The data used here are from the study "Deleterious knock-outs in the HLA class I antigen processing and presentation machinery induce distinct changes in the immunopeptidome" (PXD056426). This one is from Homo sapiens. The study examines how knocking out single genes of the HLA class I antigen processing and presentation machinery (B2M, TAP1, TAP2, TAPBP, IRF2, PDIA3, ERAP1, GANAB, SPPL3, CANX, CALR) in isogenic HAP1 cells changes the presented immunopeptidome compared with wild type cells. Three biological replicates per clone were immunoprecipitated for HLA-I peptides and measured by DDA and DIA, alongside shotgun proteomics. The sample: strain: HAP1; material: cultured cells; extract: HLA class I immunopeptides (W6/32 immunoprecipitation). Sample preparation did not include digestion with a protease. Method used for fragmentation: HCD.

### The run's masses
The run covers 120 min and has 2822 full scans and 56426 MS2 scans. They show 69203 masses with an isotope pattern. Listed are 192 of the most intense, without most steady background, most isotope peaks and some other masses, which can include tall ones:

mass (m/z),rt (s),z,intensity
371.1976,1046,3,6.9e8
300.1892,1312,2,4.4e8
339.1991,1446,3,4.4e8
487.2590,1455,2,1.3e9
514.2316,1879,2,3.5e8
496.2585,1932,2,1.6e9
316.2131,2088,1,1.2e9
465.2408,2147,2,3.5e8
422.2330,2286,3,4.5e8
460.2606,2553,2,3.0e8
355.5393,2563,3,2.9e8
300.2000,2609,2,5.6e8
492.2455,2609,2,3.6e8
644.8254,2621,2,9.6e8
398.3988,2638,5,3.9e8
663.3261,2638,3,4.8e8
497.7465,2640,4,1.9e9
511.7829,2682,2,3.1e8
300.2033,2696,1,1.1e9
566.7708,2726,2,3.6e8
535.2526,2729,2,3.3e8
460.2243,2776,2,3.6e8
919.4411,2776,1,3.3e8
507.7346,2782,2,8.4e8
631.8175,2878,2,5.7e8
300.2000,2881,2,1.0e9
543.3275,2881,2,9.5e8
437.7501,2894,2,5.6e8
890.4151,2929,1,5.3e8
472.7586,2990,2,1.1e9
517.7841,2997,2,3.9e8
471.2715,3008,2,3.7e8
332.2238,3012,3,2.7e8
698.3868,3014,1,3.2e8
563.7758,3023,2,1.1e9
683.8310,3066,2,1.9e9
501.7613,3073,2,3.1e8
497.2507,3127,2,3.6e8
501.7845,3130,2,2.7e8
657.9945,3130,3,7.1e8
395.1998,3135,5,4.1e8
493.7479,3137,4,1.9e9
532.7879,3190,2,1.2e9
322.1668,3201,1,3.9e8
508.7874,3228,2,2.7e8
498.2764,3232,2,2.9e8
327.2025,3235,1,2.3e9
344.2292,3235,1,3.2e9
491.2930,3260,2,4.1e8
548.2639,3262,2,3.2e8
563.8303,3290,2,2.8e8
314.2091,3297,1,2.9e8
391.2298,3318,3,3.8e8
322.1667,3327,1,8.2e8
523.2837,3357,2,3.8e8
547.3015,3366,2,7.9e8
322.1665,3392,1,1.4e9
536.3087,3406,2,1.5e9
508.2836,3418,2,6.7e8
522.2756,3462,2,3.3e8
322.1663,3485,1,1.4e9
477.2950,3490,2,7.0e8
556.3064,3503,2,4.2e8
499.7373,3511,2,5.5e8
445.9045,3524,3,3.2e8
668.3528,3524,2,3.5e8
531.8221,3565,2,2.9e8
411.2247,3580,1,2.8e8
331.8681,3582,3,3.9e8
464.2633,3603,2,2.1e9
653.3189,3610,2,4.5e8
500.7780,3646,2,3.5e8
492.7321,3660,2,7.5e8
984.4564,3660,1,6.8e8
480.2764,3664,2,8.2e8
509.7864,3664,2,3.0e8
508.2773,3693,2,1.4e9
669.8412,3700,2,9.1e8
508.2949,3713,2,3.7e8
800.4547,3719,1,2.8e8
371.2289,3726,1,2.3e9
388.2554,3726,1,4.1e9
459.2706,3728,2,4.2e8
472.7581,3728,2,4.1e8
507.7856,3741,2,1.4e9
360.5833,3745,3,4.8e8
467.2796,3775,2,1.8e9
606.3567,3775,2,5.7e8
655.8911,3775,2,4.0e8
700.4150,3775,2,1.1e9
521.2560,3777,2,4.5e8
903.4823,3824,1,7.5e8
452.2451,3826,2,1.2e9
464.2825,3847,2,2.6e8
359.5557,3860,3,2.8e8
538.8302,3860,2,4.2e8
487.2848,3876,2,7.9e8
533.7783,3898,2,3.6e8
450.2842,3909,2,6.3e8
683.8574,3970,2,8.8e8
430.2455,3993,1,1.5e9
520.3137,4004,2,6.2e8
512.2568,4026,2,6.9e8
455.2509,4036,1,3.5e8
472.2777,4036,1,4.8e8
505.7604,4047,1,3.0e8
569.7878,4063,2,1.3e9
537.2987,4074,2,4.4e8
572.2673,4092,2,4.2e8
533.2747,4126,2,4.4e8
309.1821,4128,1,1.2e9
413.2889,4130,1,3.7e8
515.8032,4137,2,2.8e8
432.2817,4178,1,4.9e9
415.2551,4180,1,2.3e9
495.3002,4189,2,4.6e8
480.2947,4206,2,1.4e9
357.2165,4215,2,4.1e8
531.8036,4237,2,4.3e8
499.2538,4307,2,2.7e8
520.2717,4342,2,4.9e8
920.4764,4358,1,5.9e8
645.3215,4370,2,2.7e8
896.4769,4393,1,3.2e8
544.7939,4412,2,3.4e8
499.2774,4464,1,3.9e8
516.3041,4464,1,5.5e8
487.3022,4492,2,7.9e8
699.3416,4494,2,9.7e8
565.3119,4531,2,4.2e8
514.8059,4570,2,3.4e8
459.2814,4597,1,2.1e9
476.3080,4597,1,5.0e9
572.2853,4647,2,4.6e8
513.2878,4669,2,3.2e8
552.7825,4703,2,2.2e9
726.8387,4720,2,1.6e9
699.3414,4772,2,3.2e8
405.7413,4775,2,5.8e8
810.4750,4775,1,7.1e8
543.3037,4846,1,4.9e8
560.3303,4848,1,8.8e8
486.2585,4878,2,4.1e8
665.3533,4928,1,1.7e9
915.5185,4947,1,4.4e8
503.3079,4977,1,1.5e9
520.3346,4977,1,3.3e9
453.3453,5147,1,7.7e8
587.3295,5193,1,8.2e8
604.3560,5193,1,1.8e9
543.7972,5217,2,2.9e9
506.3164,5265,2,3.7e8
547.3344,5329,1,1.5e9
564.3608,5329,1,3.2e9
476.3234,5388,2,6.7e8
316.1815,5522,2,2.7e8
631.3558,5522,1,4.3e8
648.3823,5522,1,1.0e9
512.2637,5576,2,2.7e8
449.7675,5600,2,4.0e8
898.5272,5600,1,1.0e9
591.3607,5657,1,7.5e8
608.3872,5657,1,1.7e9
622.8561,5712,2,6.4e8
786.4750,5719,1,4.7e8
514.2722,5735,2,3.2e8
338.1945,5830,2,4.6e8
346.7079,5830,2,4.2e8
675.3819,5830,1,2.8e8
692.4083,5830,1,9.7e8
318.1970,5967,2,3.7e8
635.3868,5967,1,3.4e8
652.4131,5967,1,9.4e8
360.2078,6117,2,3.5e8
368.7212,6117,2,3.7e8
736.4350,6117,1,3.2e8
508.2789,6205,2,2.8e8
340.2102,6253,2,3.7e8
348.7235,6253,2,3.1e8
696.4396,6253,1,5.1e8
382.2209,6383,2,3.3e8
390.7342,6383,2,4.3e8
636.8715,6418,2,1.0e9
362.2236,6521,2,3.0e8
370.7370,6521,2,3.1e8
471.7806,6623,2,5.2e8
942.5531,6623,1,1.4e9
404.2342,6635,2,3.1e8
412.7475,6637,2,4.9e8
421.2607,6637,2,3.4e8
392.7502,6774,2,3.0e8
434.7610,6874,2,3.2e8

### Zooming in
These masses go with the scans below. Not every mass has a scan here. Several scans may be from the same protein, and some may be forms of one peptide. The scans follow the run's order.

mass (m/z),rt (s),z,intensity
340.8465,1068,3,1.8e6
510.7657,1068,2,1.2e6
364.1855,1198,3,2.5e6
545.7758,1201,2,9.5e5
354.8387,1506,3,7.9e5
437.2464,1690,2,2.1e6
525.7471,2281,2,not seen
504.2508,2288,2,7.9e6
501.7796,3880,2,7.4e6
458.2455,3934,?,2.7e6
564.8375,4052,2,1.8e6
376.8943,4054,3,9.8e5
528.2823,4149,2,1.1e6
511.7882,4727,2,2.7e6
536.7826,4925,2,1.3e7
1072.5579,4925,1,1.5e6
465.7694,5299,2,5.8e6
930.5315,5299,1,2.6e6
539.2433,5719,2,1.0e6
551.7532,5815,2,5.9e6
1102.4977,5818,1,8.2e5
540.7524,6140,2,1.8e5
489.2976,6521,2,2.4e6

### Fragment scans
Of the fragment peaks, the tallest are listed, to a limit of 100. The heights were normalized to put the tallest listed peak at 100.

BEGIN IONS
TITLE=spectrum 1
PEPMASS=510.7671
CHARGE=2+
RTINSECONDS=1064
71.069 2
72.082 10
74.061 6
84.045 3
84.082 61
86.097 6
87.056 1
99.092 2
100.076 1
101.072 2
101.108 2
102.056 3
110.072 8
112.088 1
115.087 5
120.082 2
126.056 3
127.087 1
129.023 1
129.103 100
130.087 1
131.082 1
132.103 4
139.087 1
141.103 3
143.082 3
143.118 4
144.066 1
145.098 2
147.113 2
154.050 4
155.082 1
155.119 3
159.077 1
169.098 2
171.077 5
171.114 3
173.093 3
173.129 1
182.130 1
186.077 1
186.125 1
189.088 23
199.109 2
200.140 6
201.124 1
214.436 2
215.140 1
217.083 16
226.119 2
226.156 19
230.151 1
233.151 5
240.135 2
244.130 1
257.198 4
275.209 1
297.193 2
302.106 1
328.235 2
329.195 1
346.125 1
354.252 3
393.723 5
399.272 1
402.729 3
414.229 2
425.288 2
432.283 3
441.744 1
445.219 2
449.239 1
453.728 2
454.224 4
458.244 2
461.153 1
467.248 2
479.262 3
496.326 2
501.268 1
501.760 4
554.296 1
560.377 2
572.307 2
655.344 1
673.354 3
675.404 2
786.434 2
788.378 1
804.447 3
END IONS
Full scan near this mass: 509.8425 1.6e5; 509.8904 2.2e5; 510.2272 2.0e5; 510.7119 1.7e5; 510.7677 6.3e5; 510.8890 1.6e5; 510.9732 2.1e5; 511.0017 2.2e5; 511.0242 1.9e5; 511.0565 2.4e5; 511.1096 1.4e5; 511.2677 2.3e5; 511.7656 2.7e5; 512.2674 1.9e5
Identified fragments: [(74.061, "T immonium"), (84.045, "E-H2O immonium"), (84.082, "K-NH3 immonium"), (86.097, "L/I immonium"), (101.108, "K immonium"), (102.056, "E immonium"), (132.103, "y1"), (189.088, "a2"), (215.140, "y2-H2O"), (217.083, "b2"), (233.151, "y2"), (328.235, "KKA internal"), (346.125, "b3"), (393.723, "y7-H2O^2+"), (402.729, "y7^2+"), (432.283, "y4"), (445.219, "b8^2+"), (458.244, "y8-H2O^2+"), (461.153, "b4"), (467.248, "y8^2+"), (501.268, "EDKK internal"), (501.760, "parent-H2O^2+"), (560.377, "y5"), (675.404, "y6"), (786.434, "y7-H2O"), (788.378, "b7"), (804.447, "y7")]
Interpretation: SEEDKKATL
Certainty: 99%
Protein: VWFA and cache domain-containing protein 1 (CACHD1, Q5VU97)

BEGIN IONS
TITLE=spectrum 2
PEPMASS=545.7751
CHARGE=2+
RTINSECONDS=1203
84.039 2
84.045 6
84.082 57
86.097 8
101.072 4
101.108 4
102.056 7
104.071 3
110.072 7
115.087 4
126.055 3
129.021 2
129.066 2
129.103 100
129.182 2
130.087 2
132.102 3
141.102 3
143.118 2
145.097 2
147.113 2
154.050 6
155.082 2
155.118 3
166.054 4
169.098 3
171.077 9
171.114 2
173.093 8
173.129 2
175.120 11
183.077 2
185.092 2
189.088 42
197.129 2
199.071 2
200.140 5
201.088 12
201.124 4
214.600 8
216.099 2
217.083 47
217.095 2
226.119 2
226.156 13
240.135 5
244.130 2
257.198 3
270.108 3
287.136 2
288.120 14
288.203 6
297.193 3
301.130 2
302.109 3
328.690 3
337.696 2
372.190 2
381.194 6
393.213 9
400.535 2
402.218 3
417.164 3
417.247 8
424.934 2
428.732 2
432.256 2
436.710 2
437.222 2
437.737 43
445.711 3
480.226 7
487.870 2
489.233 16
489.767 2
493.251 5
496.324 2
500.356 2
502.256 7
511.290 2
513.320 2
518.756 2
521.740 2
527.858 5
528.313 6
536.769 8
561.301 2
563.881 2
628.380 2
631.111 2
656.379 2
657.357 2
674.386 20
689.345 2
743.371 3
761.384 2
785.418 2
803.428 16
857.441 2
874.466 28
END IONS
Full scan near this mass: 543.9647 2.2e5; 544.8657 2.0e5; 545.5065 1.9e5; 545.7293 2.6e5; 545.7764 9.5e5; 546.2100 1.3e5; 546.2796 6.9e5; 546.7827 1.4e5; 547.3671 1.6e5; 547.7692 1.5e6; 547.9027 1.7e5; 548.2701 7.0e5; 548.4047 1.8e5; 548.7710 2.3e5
Identified fragments: [(84.045, "E-H2O immonium"), (84.082, "K-NH3 immonium"), (86.097, "L/I immonium"), (101.108, "K immonium"), (102.056, "E immonium"), (132.102, "y1"), (173.093, "EA-CO internal"), (183.077, "EA-H2O internal"), (189.088, "a2"), (199.071, "b2-H2O"), (201.088, "EA internal"), (217.083, "b2"), (270.108, "b3-H2O"), (288.120, "b3"), (288.203, "y2"), (328.690, "y5-H2O^2+"), (337.696, "y5^2+"), (393.213, "y6-H2O^2+"), (402.218, "y6^2+"), (417.164, "b4"), (417.247, "y3"), (428.732, "y7-H2O^2+"), (437.737, "y7^2+"), (480.226, "b8^2+"), (493.251, "y8-H2O^2+"), (502.256, "y8^2+"), (528.313, "y4-NH3"), (536.769, "parent-H2O^2+"), (656.379, "y5-H2O"), (657.357, "y5-NH3"), (674.386, "y5"), (785.418, "y6-H2O"), (803.428, "y6"), (857.441, "y7-NH3"), (874.466, "y7")]
Interpretation: SEAEEKERL
Certainty: 99%
Protein: Hepatocyte growth factor-regulated tyrosine kinase substrate (HGS, O14964)

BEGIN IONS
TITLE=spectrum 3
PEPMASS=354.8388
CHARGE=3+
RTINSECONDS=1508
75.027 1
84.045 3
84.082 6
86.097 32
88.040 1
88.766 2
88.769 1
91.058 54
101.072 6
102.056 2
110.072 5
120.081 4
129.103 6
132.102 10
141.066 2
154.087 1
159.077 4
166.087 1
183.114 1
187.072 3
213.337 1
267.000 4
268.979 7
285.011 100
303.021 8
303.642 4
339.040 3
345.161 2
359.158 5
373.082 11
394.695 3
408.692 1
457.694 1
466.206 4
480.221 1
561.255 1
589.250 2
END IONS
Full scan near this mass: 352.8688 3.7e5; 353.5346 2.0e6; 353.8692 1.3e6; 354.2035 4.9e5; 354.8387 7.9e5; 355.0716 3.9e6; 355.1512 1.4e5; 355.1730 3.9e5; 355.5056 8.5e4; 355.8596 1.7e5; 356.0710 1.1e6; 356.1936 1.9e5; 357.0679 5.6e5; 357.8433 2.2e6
Identified fragments: [(84.045, "E-H2O immonium"), (86.097, "L/I immonium"), (88.040, "D immonium"), (101.072, "Q immonium"), (102.056, "E immonium"), (110.072, "H immonium"), (132.102, "y1"), (159.077, "a2"), (187.072, "b2"), (359.158, "b6^2+"), (408.692, "b7^2+"), (457.694, "b8-NH3^2+"), (466.206, "b8^2+"), (480.221, "HQVD internal"), (561.255, "a5"), (589.250, "b5")]
Interpretation: GEQHHQVDL
Certainty: 99%
Protein: Rho GTPase-activating protein 32 (ARHGAP32, A7KAX9)

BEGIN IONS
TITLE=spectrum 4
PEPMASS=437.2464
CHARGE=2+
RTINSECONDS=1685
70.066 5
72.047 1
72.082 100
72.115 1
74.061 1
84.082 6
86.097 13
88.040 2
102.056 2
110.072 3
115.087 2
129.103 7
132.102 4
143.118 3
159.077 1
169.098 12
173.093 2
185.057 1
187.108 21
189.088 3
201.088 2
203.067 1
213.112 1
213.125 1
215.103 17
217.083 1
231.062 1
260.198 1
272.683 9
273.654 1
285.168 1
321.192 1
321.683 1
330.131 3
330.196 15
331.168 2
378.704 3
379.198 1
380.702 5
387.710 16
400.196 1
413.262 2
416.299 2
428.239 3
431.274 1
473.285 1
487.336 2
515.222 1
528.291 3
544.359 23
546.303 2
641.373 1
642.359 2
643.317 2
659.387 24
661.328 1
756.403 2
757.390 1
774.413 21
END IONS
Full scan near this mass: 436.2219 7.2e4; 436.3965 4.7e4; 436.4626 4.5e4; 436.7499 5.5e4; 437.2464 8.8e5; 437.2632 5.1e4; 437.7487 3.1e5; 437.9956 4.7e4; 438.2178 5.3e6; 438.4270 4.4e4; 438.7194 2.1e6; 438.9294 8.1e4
Identified fragments: [(72.082, "V immonium"), (84.082, "K-NH3 immonium"), (86.097, "L/I immonium"), (88.040, "D immonium"), (132.102, "y1"), (187.108, "a2"), (203.067, "DD-CO internal"), (215.103, "b2"), (231.062, "DD internal"), (260.198, "y2"), (272.683, "y5^2+"), (285.168, "GAR internal"), (321.192, "y6-H2O^2+"), (321.683, "y6-NH3^2+"), (330.131, "b3"), (330.196, "y6^2+"), (378.704, "y7-H2O^2+"), (379.198, "y7-NH3^2+"), (387.710, "y7^2+"), (400.196, "DGAR internal"), (413.262, "GARK internal"), (416.299, "y3"), (428.239, "parent-H2O^2+"), (487.336, "y4"), (544.359, "y5"), (641.373, "y6-H2O"), (642.359, "y6-NH3"), (659.387, "y6"), (756.403, "y7-H2O"), (757.390, "y7-NH3"), (774.413, "y7")]
Interpretation: VDDGARKL
Certainty: 99%
Protein: Methionine aminopeptidase 1 (METAP1, P53582)

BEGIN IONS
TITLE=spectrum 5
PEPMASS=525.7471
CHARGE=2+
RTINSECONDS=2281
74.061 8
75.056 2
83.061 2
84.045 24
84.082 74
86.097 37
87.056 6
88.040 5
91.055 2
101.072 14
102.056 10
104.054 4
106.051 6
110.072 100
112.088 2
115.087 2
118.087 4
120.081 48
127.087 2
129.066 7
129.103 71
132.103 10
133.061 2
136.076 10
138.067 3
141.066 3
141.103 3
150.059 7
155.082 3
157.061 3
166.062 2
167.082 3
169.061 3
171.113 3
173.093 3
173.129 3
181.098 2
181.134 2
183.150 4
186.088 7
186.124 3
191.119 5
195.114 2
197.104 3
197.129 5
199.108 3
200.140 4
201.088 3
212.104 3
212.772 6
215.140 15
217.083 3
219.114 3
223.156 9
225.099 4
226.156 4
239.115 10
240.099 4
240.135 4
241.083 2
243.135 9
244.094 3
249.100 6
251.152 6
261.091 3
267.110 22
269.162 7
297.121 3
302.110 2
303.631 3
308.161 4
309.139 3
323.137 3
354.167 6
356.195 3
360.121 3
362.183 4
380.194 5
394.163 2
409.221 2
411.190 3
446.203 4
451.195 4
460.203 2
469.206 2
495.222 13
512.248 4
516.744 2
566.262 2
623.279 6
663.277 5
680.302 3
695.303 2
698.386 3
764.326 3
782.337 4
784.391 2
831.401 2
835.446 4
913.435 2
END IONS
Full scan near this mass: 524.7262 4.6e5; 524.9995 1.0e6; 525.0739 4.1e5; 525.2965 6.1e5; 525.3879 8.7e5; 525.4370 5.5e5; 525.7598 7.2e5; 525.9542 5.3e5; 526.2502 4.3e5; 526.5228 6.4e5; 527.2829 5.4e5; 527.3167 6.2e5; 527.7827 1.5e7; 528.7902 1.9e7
Identified fragments: [(84.045, "E-H2O immonium"), (86.097, "L/I immonium"), (102.056, "E immonium"), (110.072, "H immonium"), (132.103, "y1"), (239.115, "a2"), (249.100, "b2-H2O"), (251.152, "y2-H2O"), (267.110, "b2"), (269.162, "y2"), (356.195, "y3"), (451.195, "b8-H2O^2+"), (460.203, "b8^2+"), (516.744, "parent-H2O^2+"), (566.262, "b5"), (695.303, "b6"), (764.326, "b7-H2O"), (782.337, "b7"), (784.391, "y7"), (913.435, "y8")]
Interpretation: HEEGLESHL
Certainty: 99%
Protein: Dedicator of cytokinesis protein 9 (DOCK9, Q9BZ29)

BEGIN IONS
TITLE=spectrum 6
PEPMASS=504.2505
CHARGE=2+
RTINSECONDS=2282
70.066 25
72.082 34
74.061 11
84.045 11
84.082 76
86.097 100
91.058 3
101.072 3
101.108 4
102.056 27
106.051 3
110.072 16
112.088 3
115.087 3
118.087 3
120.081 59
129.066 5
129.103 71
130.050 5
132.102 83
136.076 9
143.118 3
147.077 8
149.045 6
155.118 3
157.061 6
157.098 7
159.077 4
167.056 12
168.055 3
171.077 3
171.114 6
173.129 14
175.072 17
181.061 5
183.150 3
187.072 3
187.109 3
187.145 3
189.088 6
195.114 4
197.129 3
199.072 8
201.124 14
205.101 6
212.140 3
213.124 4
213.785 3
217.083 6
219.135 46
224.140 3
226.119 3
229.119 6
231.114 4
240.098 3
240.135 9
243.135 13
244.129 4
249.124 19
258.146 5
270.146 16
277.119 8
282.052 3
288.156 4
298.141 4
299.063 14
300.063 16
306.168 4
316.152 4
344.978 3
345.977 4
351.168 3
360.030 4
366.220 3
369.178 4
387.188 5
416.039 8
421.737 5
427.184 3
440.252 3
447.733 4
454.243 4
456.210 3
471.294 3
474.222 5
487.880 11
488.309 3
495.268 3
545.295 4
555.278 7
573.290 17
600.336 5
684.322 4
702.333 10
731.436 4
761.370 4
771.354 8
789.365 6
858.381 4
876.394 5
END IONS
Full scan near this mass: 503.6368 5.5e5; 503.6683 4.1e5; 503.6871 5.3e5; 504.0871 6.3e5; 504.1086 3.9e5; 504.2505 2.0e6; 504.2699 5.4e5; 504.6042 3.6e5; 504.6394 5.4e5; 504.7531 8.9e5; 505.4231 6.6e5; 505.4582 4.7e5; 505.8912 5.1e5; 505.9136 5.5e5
Identified fragments: [(72.082, "V immonium"), (84.045, "E-H2O immonium"), (84.082, "K-NH3 immonium"), (86.097, "L/I immonium"), (101.108, "a1"), (102.056, "E immonium"), (132.102, "y1"), (201.124, "y2-H2O"), (219.135, "y2"), (240.135, "b2-H2O"), (258.146, "b2"), (288.156, "y3-H2O"), (298.141, "ESV-H2O internal"), (306.168, "y3"), (316.152, "ESV internal"), (369.178, "b3-H2O"), (387.188, "b3"), (456.210, "b4-H2O"), (474.222, "b4"), (545.295, "a5"), (555.278, "b5-H2O"), (573.290, "b5"), (684.322, "b6-H2O"), (702.333, "b6"), (761.370, "a7"), (771.354, "b7-H2O"), (789.365, "b7"), (858.381, "b8-H2O"), (876.394, "b8")]
Interpretation: KEESVESSL
Certainty: 99%
Protein: E3 ubiquitin-protein ligase Mdm2 (MDM2, Q00987)

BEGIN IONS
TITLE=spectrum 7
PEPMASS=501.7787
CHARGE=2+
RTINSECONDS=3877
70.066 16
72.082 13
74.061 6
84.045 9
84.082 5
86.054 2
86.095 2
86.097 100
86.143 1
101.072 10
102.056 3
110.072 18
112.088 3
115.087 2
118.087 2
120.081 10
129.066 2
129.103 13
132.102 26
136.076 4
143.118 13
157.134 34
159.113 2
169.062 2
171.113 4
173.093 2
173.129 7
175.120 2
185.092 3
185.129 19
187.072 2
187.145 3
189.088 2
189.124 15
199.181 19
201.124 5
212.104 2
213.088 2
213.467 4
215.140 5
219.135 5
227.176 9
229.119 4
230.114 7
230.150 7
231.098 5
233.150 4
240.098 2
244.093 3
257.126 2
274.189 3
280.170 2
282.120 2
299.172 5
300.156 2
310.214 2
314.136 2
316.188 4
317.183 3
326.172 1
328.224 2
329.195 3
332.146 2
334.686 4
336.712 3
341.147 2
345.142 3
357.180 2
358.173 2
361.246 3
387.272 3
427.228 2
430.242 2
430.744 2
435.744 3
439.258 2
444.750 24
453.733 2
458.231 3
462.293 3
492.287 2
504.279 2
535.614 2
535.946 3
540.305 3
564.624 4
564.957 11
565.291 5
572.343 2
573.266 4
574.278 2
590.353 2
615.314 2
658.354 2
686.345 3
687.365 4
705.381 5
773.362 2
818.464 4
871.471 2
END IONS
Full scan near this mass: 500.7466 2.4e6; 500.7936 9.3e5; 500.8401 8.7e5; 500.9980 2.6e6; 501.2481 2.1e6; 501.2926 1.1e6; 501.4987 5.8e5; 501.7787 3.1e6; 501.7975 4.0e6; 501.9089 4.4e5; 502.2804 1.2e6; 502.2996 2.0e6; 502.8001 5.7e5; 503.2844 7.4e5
Identified fragments: none
Interpretation: unknown
A peptide near this m/z would explain some peaks: ALLDQTKTL/2 at m/z 501.80, with y1 132.102, b2 185.129, y2 233.150, y3 361.246, y4 462.293, y5 590.353, y6 705.381, y7 818.464

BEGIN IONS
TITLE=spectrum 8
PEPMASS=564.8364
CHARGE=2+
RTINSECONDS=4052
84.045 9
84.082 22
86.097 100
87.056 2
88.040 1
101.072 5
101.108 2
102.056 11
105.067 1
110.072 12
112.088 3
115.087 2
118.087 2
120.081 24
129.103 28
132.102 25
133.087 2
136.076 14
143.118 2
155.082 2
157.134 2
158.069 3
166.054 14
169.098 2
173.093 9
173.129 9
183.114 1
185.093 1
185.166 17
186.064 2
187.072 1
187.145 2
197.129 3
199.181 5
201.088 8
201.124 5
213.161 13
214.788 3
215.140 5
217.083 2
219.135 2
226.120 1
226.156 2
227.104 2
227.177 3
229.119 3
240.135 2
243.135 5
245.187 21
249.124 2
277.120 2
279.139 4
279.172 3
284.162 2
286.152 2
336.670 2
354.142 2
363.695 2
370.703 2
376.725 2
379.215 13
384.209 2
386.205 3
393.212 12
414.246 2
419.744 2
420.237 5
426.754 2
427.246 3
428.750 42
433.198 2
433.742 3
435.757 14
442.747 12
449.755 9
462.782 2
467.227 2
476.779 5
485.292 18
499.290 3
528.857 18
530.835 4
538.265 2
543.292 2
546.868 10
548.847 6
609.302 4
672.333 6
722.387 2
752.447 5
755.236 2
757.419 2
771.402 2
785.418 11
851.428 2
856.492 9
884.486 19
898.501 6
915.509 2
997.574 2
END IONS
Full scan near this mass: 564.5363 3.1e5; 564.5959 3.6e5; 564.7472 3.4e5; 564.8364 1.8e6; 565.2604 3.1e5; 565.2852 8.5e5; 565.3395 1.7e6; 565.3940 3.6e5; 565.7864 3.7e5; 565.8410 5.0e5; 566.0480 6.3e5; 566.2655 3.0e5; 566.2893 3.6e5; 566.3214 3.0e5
Identified fragments: [(84.045, "E-H2O immonium"), (84.082, "K-NH3 immonium"), (86.097, "L/I immonium"), (101.108, "K immonium"), (102.056, "E immonium"), (112.088, "R-NH3 immonium"), (132.102, "y1"), (227.177, "y2-H2O"), (245.187, "y2"), (286.152, "b2"), (336.670, "b5^2+"), (384.209, "b6-H2O^2+"), (393.212, "b6^2+"), (414.246, "b3"), (433.742, "b7-H2O^2+"), (442.747, "b7^2+"), (499.290, "b8^2+"), (543.292, "b4"), (672.333, "b5"), (757.419, "a6"), (785.418, "b6"), (856.492, "a7"), (884.486, "b7"), (997.574, "b8")]
Interpretation: REKEELVLL
Certainty: 99%
Protein: E3 ubiquitin-protein ligase rififylin (RFFL, Q8WZ73)

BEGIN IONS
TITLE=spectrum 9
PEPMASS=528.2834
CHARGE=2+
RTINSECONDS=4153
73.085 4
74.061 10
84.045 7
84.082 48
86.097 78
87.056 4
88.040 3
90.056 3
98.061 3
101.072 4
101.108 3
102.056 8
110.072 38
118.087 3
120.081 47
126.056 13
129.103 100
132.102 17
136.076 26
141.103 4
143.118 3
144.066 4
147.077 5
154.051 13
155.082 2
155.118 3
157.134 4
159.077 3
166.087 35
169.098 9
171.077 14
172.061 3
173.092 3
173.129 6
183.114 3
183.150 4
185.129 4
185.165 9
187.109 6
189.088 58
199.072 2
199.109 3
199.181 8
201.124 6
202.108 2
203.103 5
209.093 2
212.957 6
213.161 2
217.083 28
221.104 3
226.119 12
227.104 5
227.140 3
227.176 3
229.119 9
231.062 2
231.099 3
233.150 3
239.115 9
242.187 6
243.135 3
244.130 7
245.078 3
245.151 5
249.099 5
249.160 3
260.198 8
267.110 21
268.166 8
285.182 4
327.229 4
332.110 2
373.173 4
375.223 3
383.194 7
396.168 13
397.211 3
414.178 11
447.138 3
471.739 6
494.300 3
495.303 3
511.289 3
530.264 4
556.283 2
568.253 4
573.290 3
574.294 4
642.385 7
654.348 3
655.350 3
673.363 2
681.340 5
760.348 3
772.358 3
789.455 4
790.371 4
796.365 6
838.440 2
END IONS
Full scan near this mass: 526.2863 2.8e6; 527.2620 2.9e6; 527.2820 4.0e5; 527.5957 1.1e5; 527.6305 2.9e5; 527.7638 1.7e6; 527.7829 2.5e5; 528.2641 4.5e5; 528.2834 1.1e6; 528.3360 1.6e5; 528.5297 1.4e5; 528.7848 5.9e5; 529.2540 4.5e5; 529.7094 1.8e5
Identified fragments: [(84.045, "E-H2O immonium"), (84.082, "K-NH3 immonium"), (86.097, "L/I immonium"), (88.040, "D immonium"), (101.108, "K immonium"), (102.056, "E immonium"), (110.072, "H immonium"), (120.081, "F immonium"), (132.102, "y1"), (239.115, "a2"), (242.187, "y2-H2O"), (249.099, "b2-H2O"), (260.198, "y2"), (267.110, "b2"), (268.166, "PGL internal"), (375.223, "y3"), (383.194, "PGLD internal"), (396.168, "b3-H2O"), (414.178, "b3"), (511.289, "PGLDK internal"), (568.253, "b5"), (642.385, "y6"), (681.340, "b6"), (789.455, "y7"), (796.365, "b7")]
Interpretation: HEFPGLDKL
Certainty: 99%
Protein: Dedicator of cytokinesis protein 3 (DOCK3, Q8IZD9)

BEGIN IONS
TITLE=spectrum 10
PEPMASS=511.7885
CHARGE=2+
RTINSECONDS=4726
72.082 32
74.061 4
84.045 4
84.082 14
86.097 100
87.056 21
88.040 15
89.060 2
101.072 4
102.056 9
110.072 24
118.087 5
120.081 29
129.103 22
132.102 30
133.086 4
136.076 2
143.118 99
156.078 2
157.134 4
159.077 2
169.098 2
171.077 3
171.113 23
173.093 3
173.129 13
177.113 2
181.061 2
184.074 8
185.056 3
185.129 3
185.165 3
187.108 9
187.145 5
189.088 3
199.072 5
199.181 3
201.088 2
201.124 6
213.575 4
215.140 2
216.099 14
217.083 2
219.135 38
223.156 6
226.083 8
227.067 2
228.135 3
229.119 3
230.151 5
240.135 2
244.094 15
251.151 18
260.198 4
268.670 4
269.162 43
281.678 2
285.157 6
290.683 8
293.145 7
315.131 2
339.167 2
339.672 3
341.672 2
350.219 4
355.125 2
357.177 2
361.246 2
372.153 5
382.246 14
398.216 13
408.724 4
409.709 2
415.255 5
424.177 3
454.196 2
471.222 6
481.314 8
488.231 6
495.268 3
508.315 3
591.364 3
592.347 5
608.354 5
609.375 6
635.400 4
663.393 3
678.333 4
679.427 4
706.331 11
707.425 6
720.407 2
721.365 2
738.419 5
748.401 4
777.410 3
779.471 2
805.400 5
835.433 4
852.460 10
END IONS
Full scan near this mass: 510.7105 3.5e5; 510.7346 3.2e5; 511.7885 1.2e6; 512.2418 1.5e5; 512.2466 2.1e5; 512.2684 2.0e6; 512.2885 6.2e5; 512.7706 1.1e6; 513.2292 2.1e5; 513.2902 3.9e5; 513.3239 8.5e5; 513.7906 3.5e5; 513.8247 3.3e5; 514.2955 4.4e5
Identified fragments: [(72.082, "V immonium"), (84.045, "E-H2O immonium"), (86.097, "L/I immonium"), (87.056, "N immonium"), (101.072, "Q immonium"), (102.056, "E immonium"), (110.072, "H immonium"), (132.102, "y1"), (143.118, "a2"), (171.113, "b2"), (216.099, "NE-CO internal"), (226.083, "NE-H2O internal"), (228.135, "LN internal"), (244.094, "NE internal"), (251.151, "y2-H2O"), (269.162, "y2"), (285.157, "b3"), (339.167, "LNE-H2O internal"), (350.219, "VLH internal"), (357.177, "LNE internal"), (372.153, "NEQ internal"), (382.246, "y3"), (471.222, "NEQV internal"), (481.314, "y4"), (592.347, "y5-NH3"), (609.375, "y5"), (720.407, "y6-H2O"), (738.419, "y6"), (835.433, "y7-NH3"), (852.460, "y7")]
Interpretation: GLNEQVLHL
Certainty: 99%
Protein: Small G protein signaling modulator 3 (SGSM3, Q96HU1)

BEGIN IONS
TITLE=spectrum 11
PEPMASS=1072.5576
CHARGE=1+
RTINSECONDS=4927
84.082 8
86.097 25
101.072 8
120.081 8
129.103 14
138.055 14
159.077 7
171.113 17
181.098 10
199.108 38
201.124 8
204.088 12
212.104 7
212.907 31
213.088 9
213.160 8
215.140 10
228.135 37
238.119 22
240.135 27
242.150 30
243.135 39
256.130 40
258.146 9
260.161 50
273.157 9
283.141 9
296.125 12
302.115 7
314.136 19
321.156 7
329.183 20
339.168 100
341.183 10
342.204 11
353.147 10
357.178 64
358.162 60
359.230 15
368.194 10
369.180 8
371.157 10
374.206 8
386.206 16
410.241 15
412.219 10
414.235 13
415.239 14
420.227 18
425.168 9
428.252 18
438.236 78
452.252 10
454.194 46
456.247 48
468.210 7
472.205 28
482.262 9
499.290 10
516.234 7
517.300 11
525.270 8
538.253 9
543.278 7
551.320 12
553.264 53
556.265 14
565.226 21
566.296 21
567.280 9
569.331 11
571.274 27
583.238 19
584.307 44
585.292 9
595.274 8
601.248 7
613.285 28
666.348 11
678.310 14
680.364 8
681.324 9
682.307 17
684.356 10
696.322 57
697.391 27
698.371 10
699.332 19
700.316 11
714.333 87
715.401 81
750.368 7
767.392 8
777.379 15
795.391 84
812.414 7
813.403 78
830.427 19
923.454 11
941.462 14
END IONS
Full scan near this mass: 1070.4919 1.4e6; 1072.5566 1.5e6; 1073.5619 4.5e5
Identified fragments: [(86.097, "L/I immonium"), (101.072, "Q immonium"), (215.140, "a2"), (238.119, "PTG-H2O internal"), (240.135, "GTV-H2O internal"), (242.150, "y2-H2O"), (243.135, "b2"), (256.130, "PTG internal"), (258.146, "GTV internal"), (260.161, "y2"), (296.125, "DPT-H2O internal"), (314.136, "DPT internal"), (329.183, "TVQ internal"), (357.178, "PTGT internal"), (358.162, "b3"), (359.230, "y3"), (371.157, "DPTG internal"), (386.206, "GTVQ internal"), (456.247, "PTGTV internal"), (499.290, "y5-H2O"), (517.300, "y5"), (538.253, "b5-H2O"), (556.265, "b5"), (584.307, "PTGTVQ internal"), (585.292, "a6"), (595.274, "b6-H2O"), (613.285, "b6"), (696.322, "b7-H2O"), (697.391, "y7-H2O"), (698.371, "y7-NH3"), (714.333, "b7"), (715.401, "y7"), (795.391, "b8-H2O"), (812.414, "y8-H2O"), (813.403, "b8"), (830.427, "y8"), (923.454, "b9-H2O"), (941.462, "b9")]
Interpretation: LEDPTGTVQL
Certainty: 99%
Protein: DNA polymerase epsilon subunit 2 (POLE2, P56282)

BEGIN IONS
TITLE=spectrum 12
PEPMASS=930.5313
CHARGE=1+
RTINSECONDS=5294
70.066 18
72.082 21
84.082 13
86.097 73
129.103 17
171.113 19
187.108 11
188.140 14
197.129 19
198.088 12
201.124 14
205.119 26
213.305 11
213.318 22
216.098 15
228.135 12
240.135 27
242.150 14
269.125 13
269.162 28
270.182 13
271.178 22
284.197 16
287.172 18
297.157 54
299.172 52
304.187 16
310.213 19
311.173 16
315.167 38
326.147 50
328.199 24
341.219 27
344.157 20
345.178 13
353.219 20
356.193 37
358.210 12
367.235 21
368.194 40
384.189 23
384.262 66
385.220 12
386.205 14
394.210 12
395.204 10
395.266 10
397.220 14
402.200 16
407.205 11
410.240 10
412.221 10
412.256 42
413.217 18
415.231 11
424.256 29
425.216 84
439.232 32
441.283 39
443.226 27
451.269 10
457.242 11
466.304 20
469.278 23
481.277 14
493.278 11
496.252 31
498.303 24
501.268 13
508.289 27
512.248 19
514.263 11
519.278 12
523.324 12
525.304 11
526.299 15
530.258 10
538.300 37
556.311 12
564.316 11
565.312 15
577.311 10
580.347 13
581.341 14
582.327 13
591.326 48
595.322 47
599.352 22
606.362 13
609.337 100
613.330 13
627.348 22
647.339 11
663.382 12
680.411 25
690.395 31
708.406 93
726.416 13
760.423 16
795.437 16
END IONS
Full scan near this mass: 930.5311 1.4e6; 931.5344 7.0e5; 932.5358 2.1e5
Identified fragments: [(72.082, "V immonium"), (86.097, "L/I immonium"), (171.113, "b2"), (187.108, "y2-H2O"), (198.088, "GGT-H2O internal"), (205.119, "y2"), (216.098, "GGT internal"), (242.150, "LGA internal"), (284.197, "b3"), (299.172, "LGAG internal"), (304.187, "y3"), (315.167, "GGTV internal"), (341.219, "b4"), (345.178, "GTVS internal"), (384.262, "a5"), (412.256, "b5"), (441.283, "a6"), (451.269, "b6-H2O"), (469.278, "b6"), (498.303, "a7"), (501.268, "y6-H2O"), (508.289, "b7-H2O"), (519.278, "y6"), (526.299, "b7"), (599.352, "a8"), (609.337, "b8-H2O"), (627.348, "b8"), (647.339, "y8"), (708.406, "b9-H2O"), (726.416, "b9"), (760.423, "y9"), (795.437, "b10-H2O")]
Interpretation: GLLGAGGTVSV
Certainty: 99%
Protein: Mitochondrial import inner membrane translocase subunit TIM50 (TIMM50, Q3ZCQ8)

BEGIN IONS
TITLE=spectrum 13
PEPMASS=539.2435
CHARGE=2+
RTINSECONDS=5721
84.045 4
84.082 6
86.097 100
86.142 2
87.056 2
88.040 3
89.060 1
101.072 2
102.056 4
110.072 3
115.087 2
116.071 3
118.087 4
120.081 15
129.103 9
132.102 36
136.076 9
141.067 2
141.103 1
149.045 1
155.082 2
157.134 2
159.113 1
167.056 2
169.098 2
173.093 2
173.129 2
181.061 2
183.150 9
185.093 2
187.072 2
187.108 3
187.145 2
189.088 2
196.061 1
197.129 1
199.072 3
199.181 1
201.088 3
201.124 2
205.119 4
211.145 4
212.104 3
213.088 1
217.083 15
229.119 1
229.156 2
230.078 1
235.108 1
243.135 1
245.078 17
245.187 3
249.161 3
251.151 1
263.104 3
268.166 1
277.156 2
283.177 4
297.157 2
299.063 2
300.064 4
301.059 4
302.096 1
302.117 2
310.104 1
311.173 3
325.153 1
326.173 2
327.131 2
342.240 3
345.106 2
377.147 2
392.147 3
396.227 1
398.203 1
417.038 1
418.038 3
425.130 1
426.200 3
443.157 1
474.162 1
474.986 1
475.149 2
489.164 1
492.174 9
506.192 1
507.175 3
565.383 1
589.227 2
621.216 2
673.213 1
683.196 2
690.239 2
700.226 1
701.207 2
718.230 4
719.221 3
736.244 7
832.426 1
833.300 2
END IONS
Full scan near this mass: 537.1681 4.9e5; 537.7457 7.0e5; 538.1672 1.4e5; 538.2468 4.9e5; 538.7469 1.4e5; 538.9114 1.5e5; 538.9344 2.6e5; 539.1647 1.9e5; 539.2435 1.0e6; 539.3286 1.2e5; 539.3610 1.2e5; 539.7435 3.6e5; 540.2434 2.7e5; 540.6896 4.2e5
Identified fragments: [(84.045, "E-H2O immonium"), (86.097, "L/I immonium"), (87.056, "N immonium"), (88.040, "a1"), (102.056, "E immonium"), (120.081, "F immonium"), (132.102, "y1"), (183.150, "PI-CO internal"), (185.093, "DP-CO internal"), (211.145, "PI internal"), (213.088, "DP internal"), (217.083, "a2"), (230.078, "DN internal"), (235.108, "FD-CO internal"), (245.078, "b2"), (245.187, "y2"), (263.104, "FD internal"), (326.173, "DPI internal"), (327.131, "NDP internal"), (342.240, "y3"), (345.106, "DND internal"), (377.147, "FDN internal"), (392.147, "b3"), (489.164, "b4-H2O"), (492.174, "FDND internal"), (506.192, "EFDN internal"), (507.175, "b4"), (621.216, "b5"), (718.230, "b6-H2O"), (719.221, "b6-NH3"), (736.244, "b6"), (833.300, "b7")]
Interpretation: DEFDNDPIL
Certainty: 99%
Protein: Mitochondrial import inner membrane translocase subunit TIM50 (TIMM50, Q3ZCQ8)

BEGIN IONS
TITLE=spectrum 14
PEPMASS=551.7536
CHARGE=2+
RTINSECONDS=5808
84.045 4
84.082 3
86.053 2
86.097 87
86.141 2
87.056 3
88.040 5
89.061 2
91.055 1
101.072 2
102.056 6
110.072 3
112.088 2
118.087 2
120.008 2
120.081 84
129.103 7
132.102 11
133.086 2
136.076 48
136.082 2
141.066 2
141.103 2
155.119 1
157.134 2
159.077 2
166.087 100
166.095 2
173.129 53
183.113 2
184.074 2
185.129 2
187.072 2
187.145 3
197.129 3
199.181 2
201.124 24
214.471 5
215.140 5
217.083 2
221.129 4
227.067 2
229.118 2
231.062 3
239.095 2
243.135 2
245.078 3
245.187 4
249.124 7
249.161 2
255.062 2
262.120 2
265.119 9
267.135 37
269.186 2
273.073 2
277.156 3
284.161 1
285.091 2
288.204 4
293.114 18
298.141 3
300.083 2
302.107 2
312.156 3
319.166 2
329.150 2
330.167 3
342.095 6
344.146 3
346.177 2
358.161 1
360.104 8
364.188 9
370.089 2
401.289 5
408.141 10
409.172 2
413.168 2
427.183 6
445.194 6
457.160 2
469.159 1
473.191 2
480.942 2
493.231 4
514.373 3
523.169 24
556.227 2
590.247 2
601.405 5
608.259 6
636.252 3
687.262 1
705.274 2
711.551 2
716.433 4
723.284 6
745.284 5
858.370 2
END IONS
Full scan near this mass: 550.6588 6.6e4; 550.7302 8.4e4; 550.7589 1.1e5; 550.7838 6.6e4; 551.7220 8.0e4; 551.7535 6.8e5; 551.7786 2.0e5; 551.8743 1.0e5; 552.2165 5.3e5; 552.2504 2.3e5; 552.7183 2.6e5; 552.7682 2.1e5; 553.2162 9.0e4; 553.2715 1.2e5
Identified fragments: [(84.045, "E-H2O immonium"), (86.097, "L/I immonium"), (88.040, "D immonium"), (102.056, "E immonium"), (120.081, "F immonium"), (136.076, "Y immonium"), (166.087, "y1"), (173.129, "a2"), (183.113, "b2-H2O"), (187.145, "IT-CO internal"), (197.129, "IT-H2O internal"), (201.124, "b2"), (215.140, "IT internal"), (217.083, "ED-CO internal"), (227.067, "ED-H2O internal"), (229.118, "DI internal"), (231.062, "DD internal"), (245.078, "ED internal"), (249.124, "y2-H2O"), (249.161, "LY-CO internal"), (265.119, "YE-CO internal"), (267.135, "y2"), (277.156, "LY internal"), (293.114, "YE internal"), (312.156, "DIT-H2O internal"), (330.167, "DIT internal"), (342.095, "EDD-H2O internal"), (344.146, "DDI internal"), (346.177, "b3-H2O"), (360.104, "EDD internal"), (364.188, "b3"), (408.141, "YED internal"), (445.194, "DDIT internal"), (473.191, "EDDI internal"), (493.231, "b4"), (523.169, "YEDD internal"), (590.247, "b5-H2O"), (608.259, "b5"), (705.274, "b6-H2O"), (723.284, "b6")]
Interpretation: SLYEDDITF
Certainty: 99%
Protein: Zinc transporter ZIP4 (SLC39A4, Q6P5W5)

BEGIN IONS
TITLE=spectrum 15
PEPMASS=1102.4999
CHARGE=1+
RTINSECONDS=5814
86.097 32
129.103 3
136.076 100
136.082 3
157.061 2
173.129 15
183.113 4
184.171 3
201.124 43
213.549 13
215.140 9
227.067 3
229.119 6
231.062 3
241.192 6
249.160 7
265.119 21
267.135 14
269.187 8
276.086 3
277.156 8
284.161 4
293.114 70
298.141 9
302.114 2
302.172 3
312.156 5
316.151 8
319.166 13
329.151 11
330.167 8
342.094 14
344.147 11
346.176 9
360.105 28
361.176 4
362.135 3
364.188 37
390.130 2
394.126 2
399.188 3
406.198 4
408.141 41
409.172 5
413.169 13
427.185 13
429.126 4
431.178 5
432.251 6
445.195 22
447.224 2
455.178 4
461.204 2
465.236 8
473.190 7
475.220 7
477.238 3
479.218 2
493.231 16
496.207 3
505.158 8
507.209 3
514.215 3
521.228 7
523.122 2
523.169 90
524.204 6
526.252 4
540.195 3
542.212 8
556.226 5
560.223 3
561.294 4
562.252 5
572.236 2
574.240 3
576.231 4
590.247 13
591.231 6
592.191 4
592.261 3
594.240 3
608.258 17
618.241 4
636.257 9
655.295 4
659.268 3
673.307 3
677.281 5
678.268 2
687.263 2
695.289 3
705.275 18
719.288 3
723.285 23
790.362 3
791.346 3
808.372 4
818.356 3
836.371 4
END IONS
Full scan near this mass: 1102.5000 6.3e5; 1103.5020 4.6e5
The same neutral mass as scan 14, in a different charge state and at about the same time. Shared peaks include that scan's b2, b3, b4, b5, b6 and y2.
Identified fragments: [(86.097, "L/I immonium"), (136.076, "Y immonium"), (173.129, "a2"), (201.124, "b2"), (267.135, "y2"), (312.156, "DIT-H2O internal"), (330.167, "DIT internal"), (342.094, "EDD-H2O internal"), (344.147, "DDI internal"), (360.105, "EDD internal"), (364.188, "b3"), (390.130, "YED-H2O internal"), (406.198, "LYE internal"), (408.141, "YED internal"), (445.195, "DDIT internal"), (465.236, "a4"), (473.190, "EDDI internal"), (475.220, "b4-H2O"), (477.238, "y4-H2O"), (493.231, "b4"), (521.228, "LYED internal"), (523.169, "YEDD internal"), (590.247, "b5-H2O"), (592.261, "y5-H2O"), (608.258, "b5"), (695.289, "a6"), (705.275, "b6-H2O"), (723.285, "b6"), (808.372, "a7"), (818.356, "b7-H2O"), (836.371, "b7")]
Interpretation: SLYEDDITF
Certainty: 99%
Protein: Zinc transporter ZIP4 (SLC39A4, Q6P5W5)

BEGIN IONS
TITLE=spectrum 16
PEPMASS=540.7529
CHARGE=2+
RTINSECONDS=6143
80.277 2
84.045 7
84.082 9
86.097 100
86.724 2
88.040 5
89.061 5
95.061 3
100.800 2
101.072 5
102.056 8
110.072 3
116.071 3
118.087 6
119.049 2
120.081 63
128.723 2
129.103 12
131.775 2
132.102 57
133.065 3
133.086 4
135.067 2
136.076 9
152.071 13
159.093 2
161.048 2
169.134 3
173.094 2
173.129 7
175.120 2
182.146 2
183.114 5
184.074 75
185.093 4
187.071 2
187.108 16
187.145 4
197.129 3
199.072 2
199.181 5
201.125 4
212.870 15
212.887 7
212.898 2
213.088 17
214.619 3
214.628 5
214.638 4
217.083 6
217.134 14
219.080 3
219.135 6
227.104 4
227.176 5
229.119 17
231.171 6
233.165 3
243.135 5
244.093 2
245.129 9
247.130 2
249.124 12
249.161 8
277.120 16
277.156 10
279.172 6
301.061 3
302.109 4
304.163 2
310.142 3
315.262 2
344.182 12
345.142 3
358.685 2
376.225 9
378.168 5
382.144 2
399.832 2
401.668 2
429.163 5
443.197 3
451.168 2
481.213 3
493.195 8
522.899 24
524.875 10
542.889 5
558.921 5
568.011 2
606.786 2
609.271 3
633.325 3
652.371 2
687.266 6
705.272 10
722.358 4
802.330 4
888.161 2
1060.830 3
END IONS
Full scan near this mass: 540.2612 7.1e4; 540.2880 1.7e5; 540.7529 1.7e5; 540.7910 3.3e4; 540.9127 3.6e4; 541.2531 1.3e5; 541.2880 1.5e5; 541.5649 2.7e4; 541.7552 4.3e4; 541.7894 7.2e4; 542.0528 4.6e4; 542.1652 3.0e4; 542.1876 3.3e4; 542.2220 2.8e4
Identified fragments: [(84.045, "E-H2O immonium"), (86.097, "L/I immonium"), (88.040, "D immonium"), (102.056, "E immonium"), (120.081, "F immonium"), (132.102, "y1"), (249.124, "a2"), (277.120, "b2"), (279.172, "y2"), (310.142, "PDP internal"), (376.225, "y3"), (378.168, "b3"), (429.163, "TDPD internal"), (493.195, "b4"), (687.266, "b6-H2O"), (705.272, "b6"), (802.330, "b7")]
Interpretation: FETDPDPFL
Certainty: 99%
Protein: Zinc finger protein 395 (ZNF395, Q9H8N7)

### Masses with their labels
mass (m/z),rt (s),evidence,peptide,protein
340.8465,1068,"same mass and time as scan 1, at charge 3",SEEDKKATL,CACHD1
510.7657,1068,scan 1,SEEDKKATL,CACHD1
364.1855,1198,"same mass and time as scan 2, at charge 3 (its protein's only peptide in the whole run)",SEAEEKERL,HGS (rests on one peptide)
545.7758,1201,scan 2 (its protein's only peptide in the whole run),SEAEEKERL,HGS (rests on one peptide)
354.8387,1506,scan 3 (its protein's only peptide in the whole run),GEQHHQVDL,ARHGAP32 (rests on one peptide)
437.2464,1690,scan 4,VDDGARKL,METAP1
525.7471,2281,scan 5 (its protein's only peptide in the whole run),HEEGLESHL,DOCK9 (rests on one peptide)
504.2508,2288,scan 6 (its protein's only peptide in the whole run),KEESVESSL,MDM2 (rests on one peptide)
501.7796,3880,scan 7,unknown,-
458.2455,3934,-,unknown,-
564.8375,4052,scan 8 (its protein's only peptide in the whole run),REKEELVLL,RFFL (rests on one peptide)
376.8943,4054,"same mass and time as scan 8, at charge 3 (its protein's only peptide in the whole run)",REKEELVLL,RFFL (rests on one peptide)
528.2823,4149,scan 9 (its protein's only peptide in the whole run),HEFPGLDKL,DOCK3 (rests on one peptide)
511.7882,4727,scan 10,GLNEQVLHL,SGSM3
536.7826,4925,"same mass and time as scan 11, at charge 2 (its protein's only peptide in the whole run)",LEDPTGTVQL,POLE2 (rests on one peptide)
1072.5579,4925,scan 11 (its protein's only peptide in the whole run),LEDPTGTVQL,POLE2 (rests on one peptide)
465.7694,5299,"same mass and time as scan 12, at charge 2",GLLGAGGTVSV,TIMM50
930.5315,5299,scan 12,GLLGAGGTVSV,TIMM50
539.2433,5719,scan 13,DEFDNDPIL,TIMM50
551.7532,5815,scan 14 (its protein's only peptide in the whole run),SLYEDDITF,SLC39A4 (rests on one peptide)
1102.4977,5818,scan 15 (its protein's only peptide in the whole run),SLYEDDITF,SLC39A4 (rests on one peptide)
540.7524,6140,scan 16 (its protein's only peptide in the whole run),FETDPDPFL,ZNF395 (rests on one peptide)
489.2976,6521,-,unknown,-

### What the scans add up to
- Scans 12 and 13: 2 peptides of Mitochondrial import inner membrane translocase subunit TIM50 (TIMM50, Q3ZCQ8). These scans cover residues 72-82 and 100-108 of its 353 residues.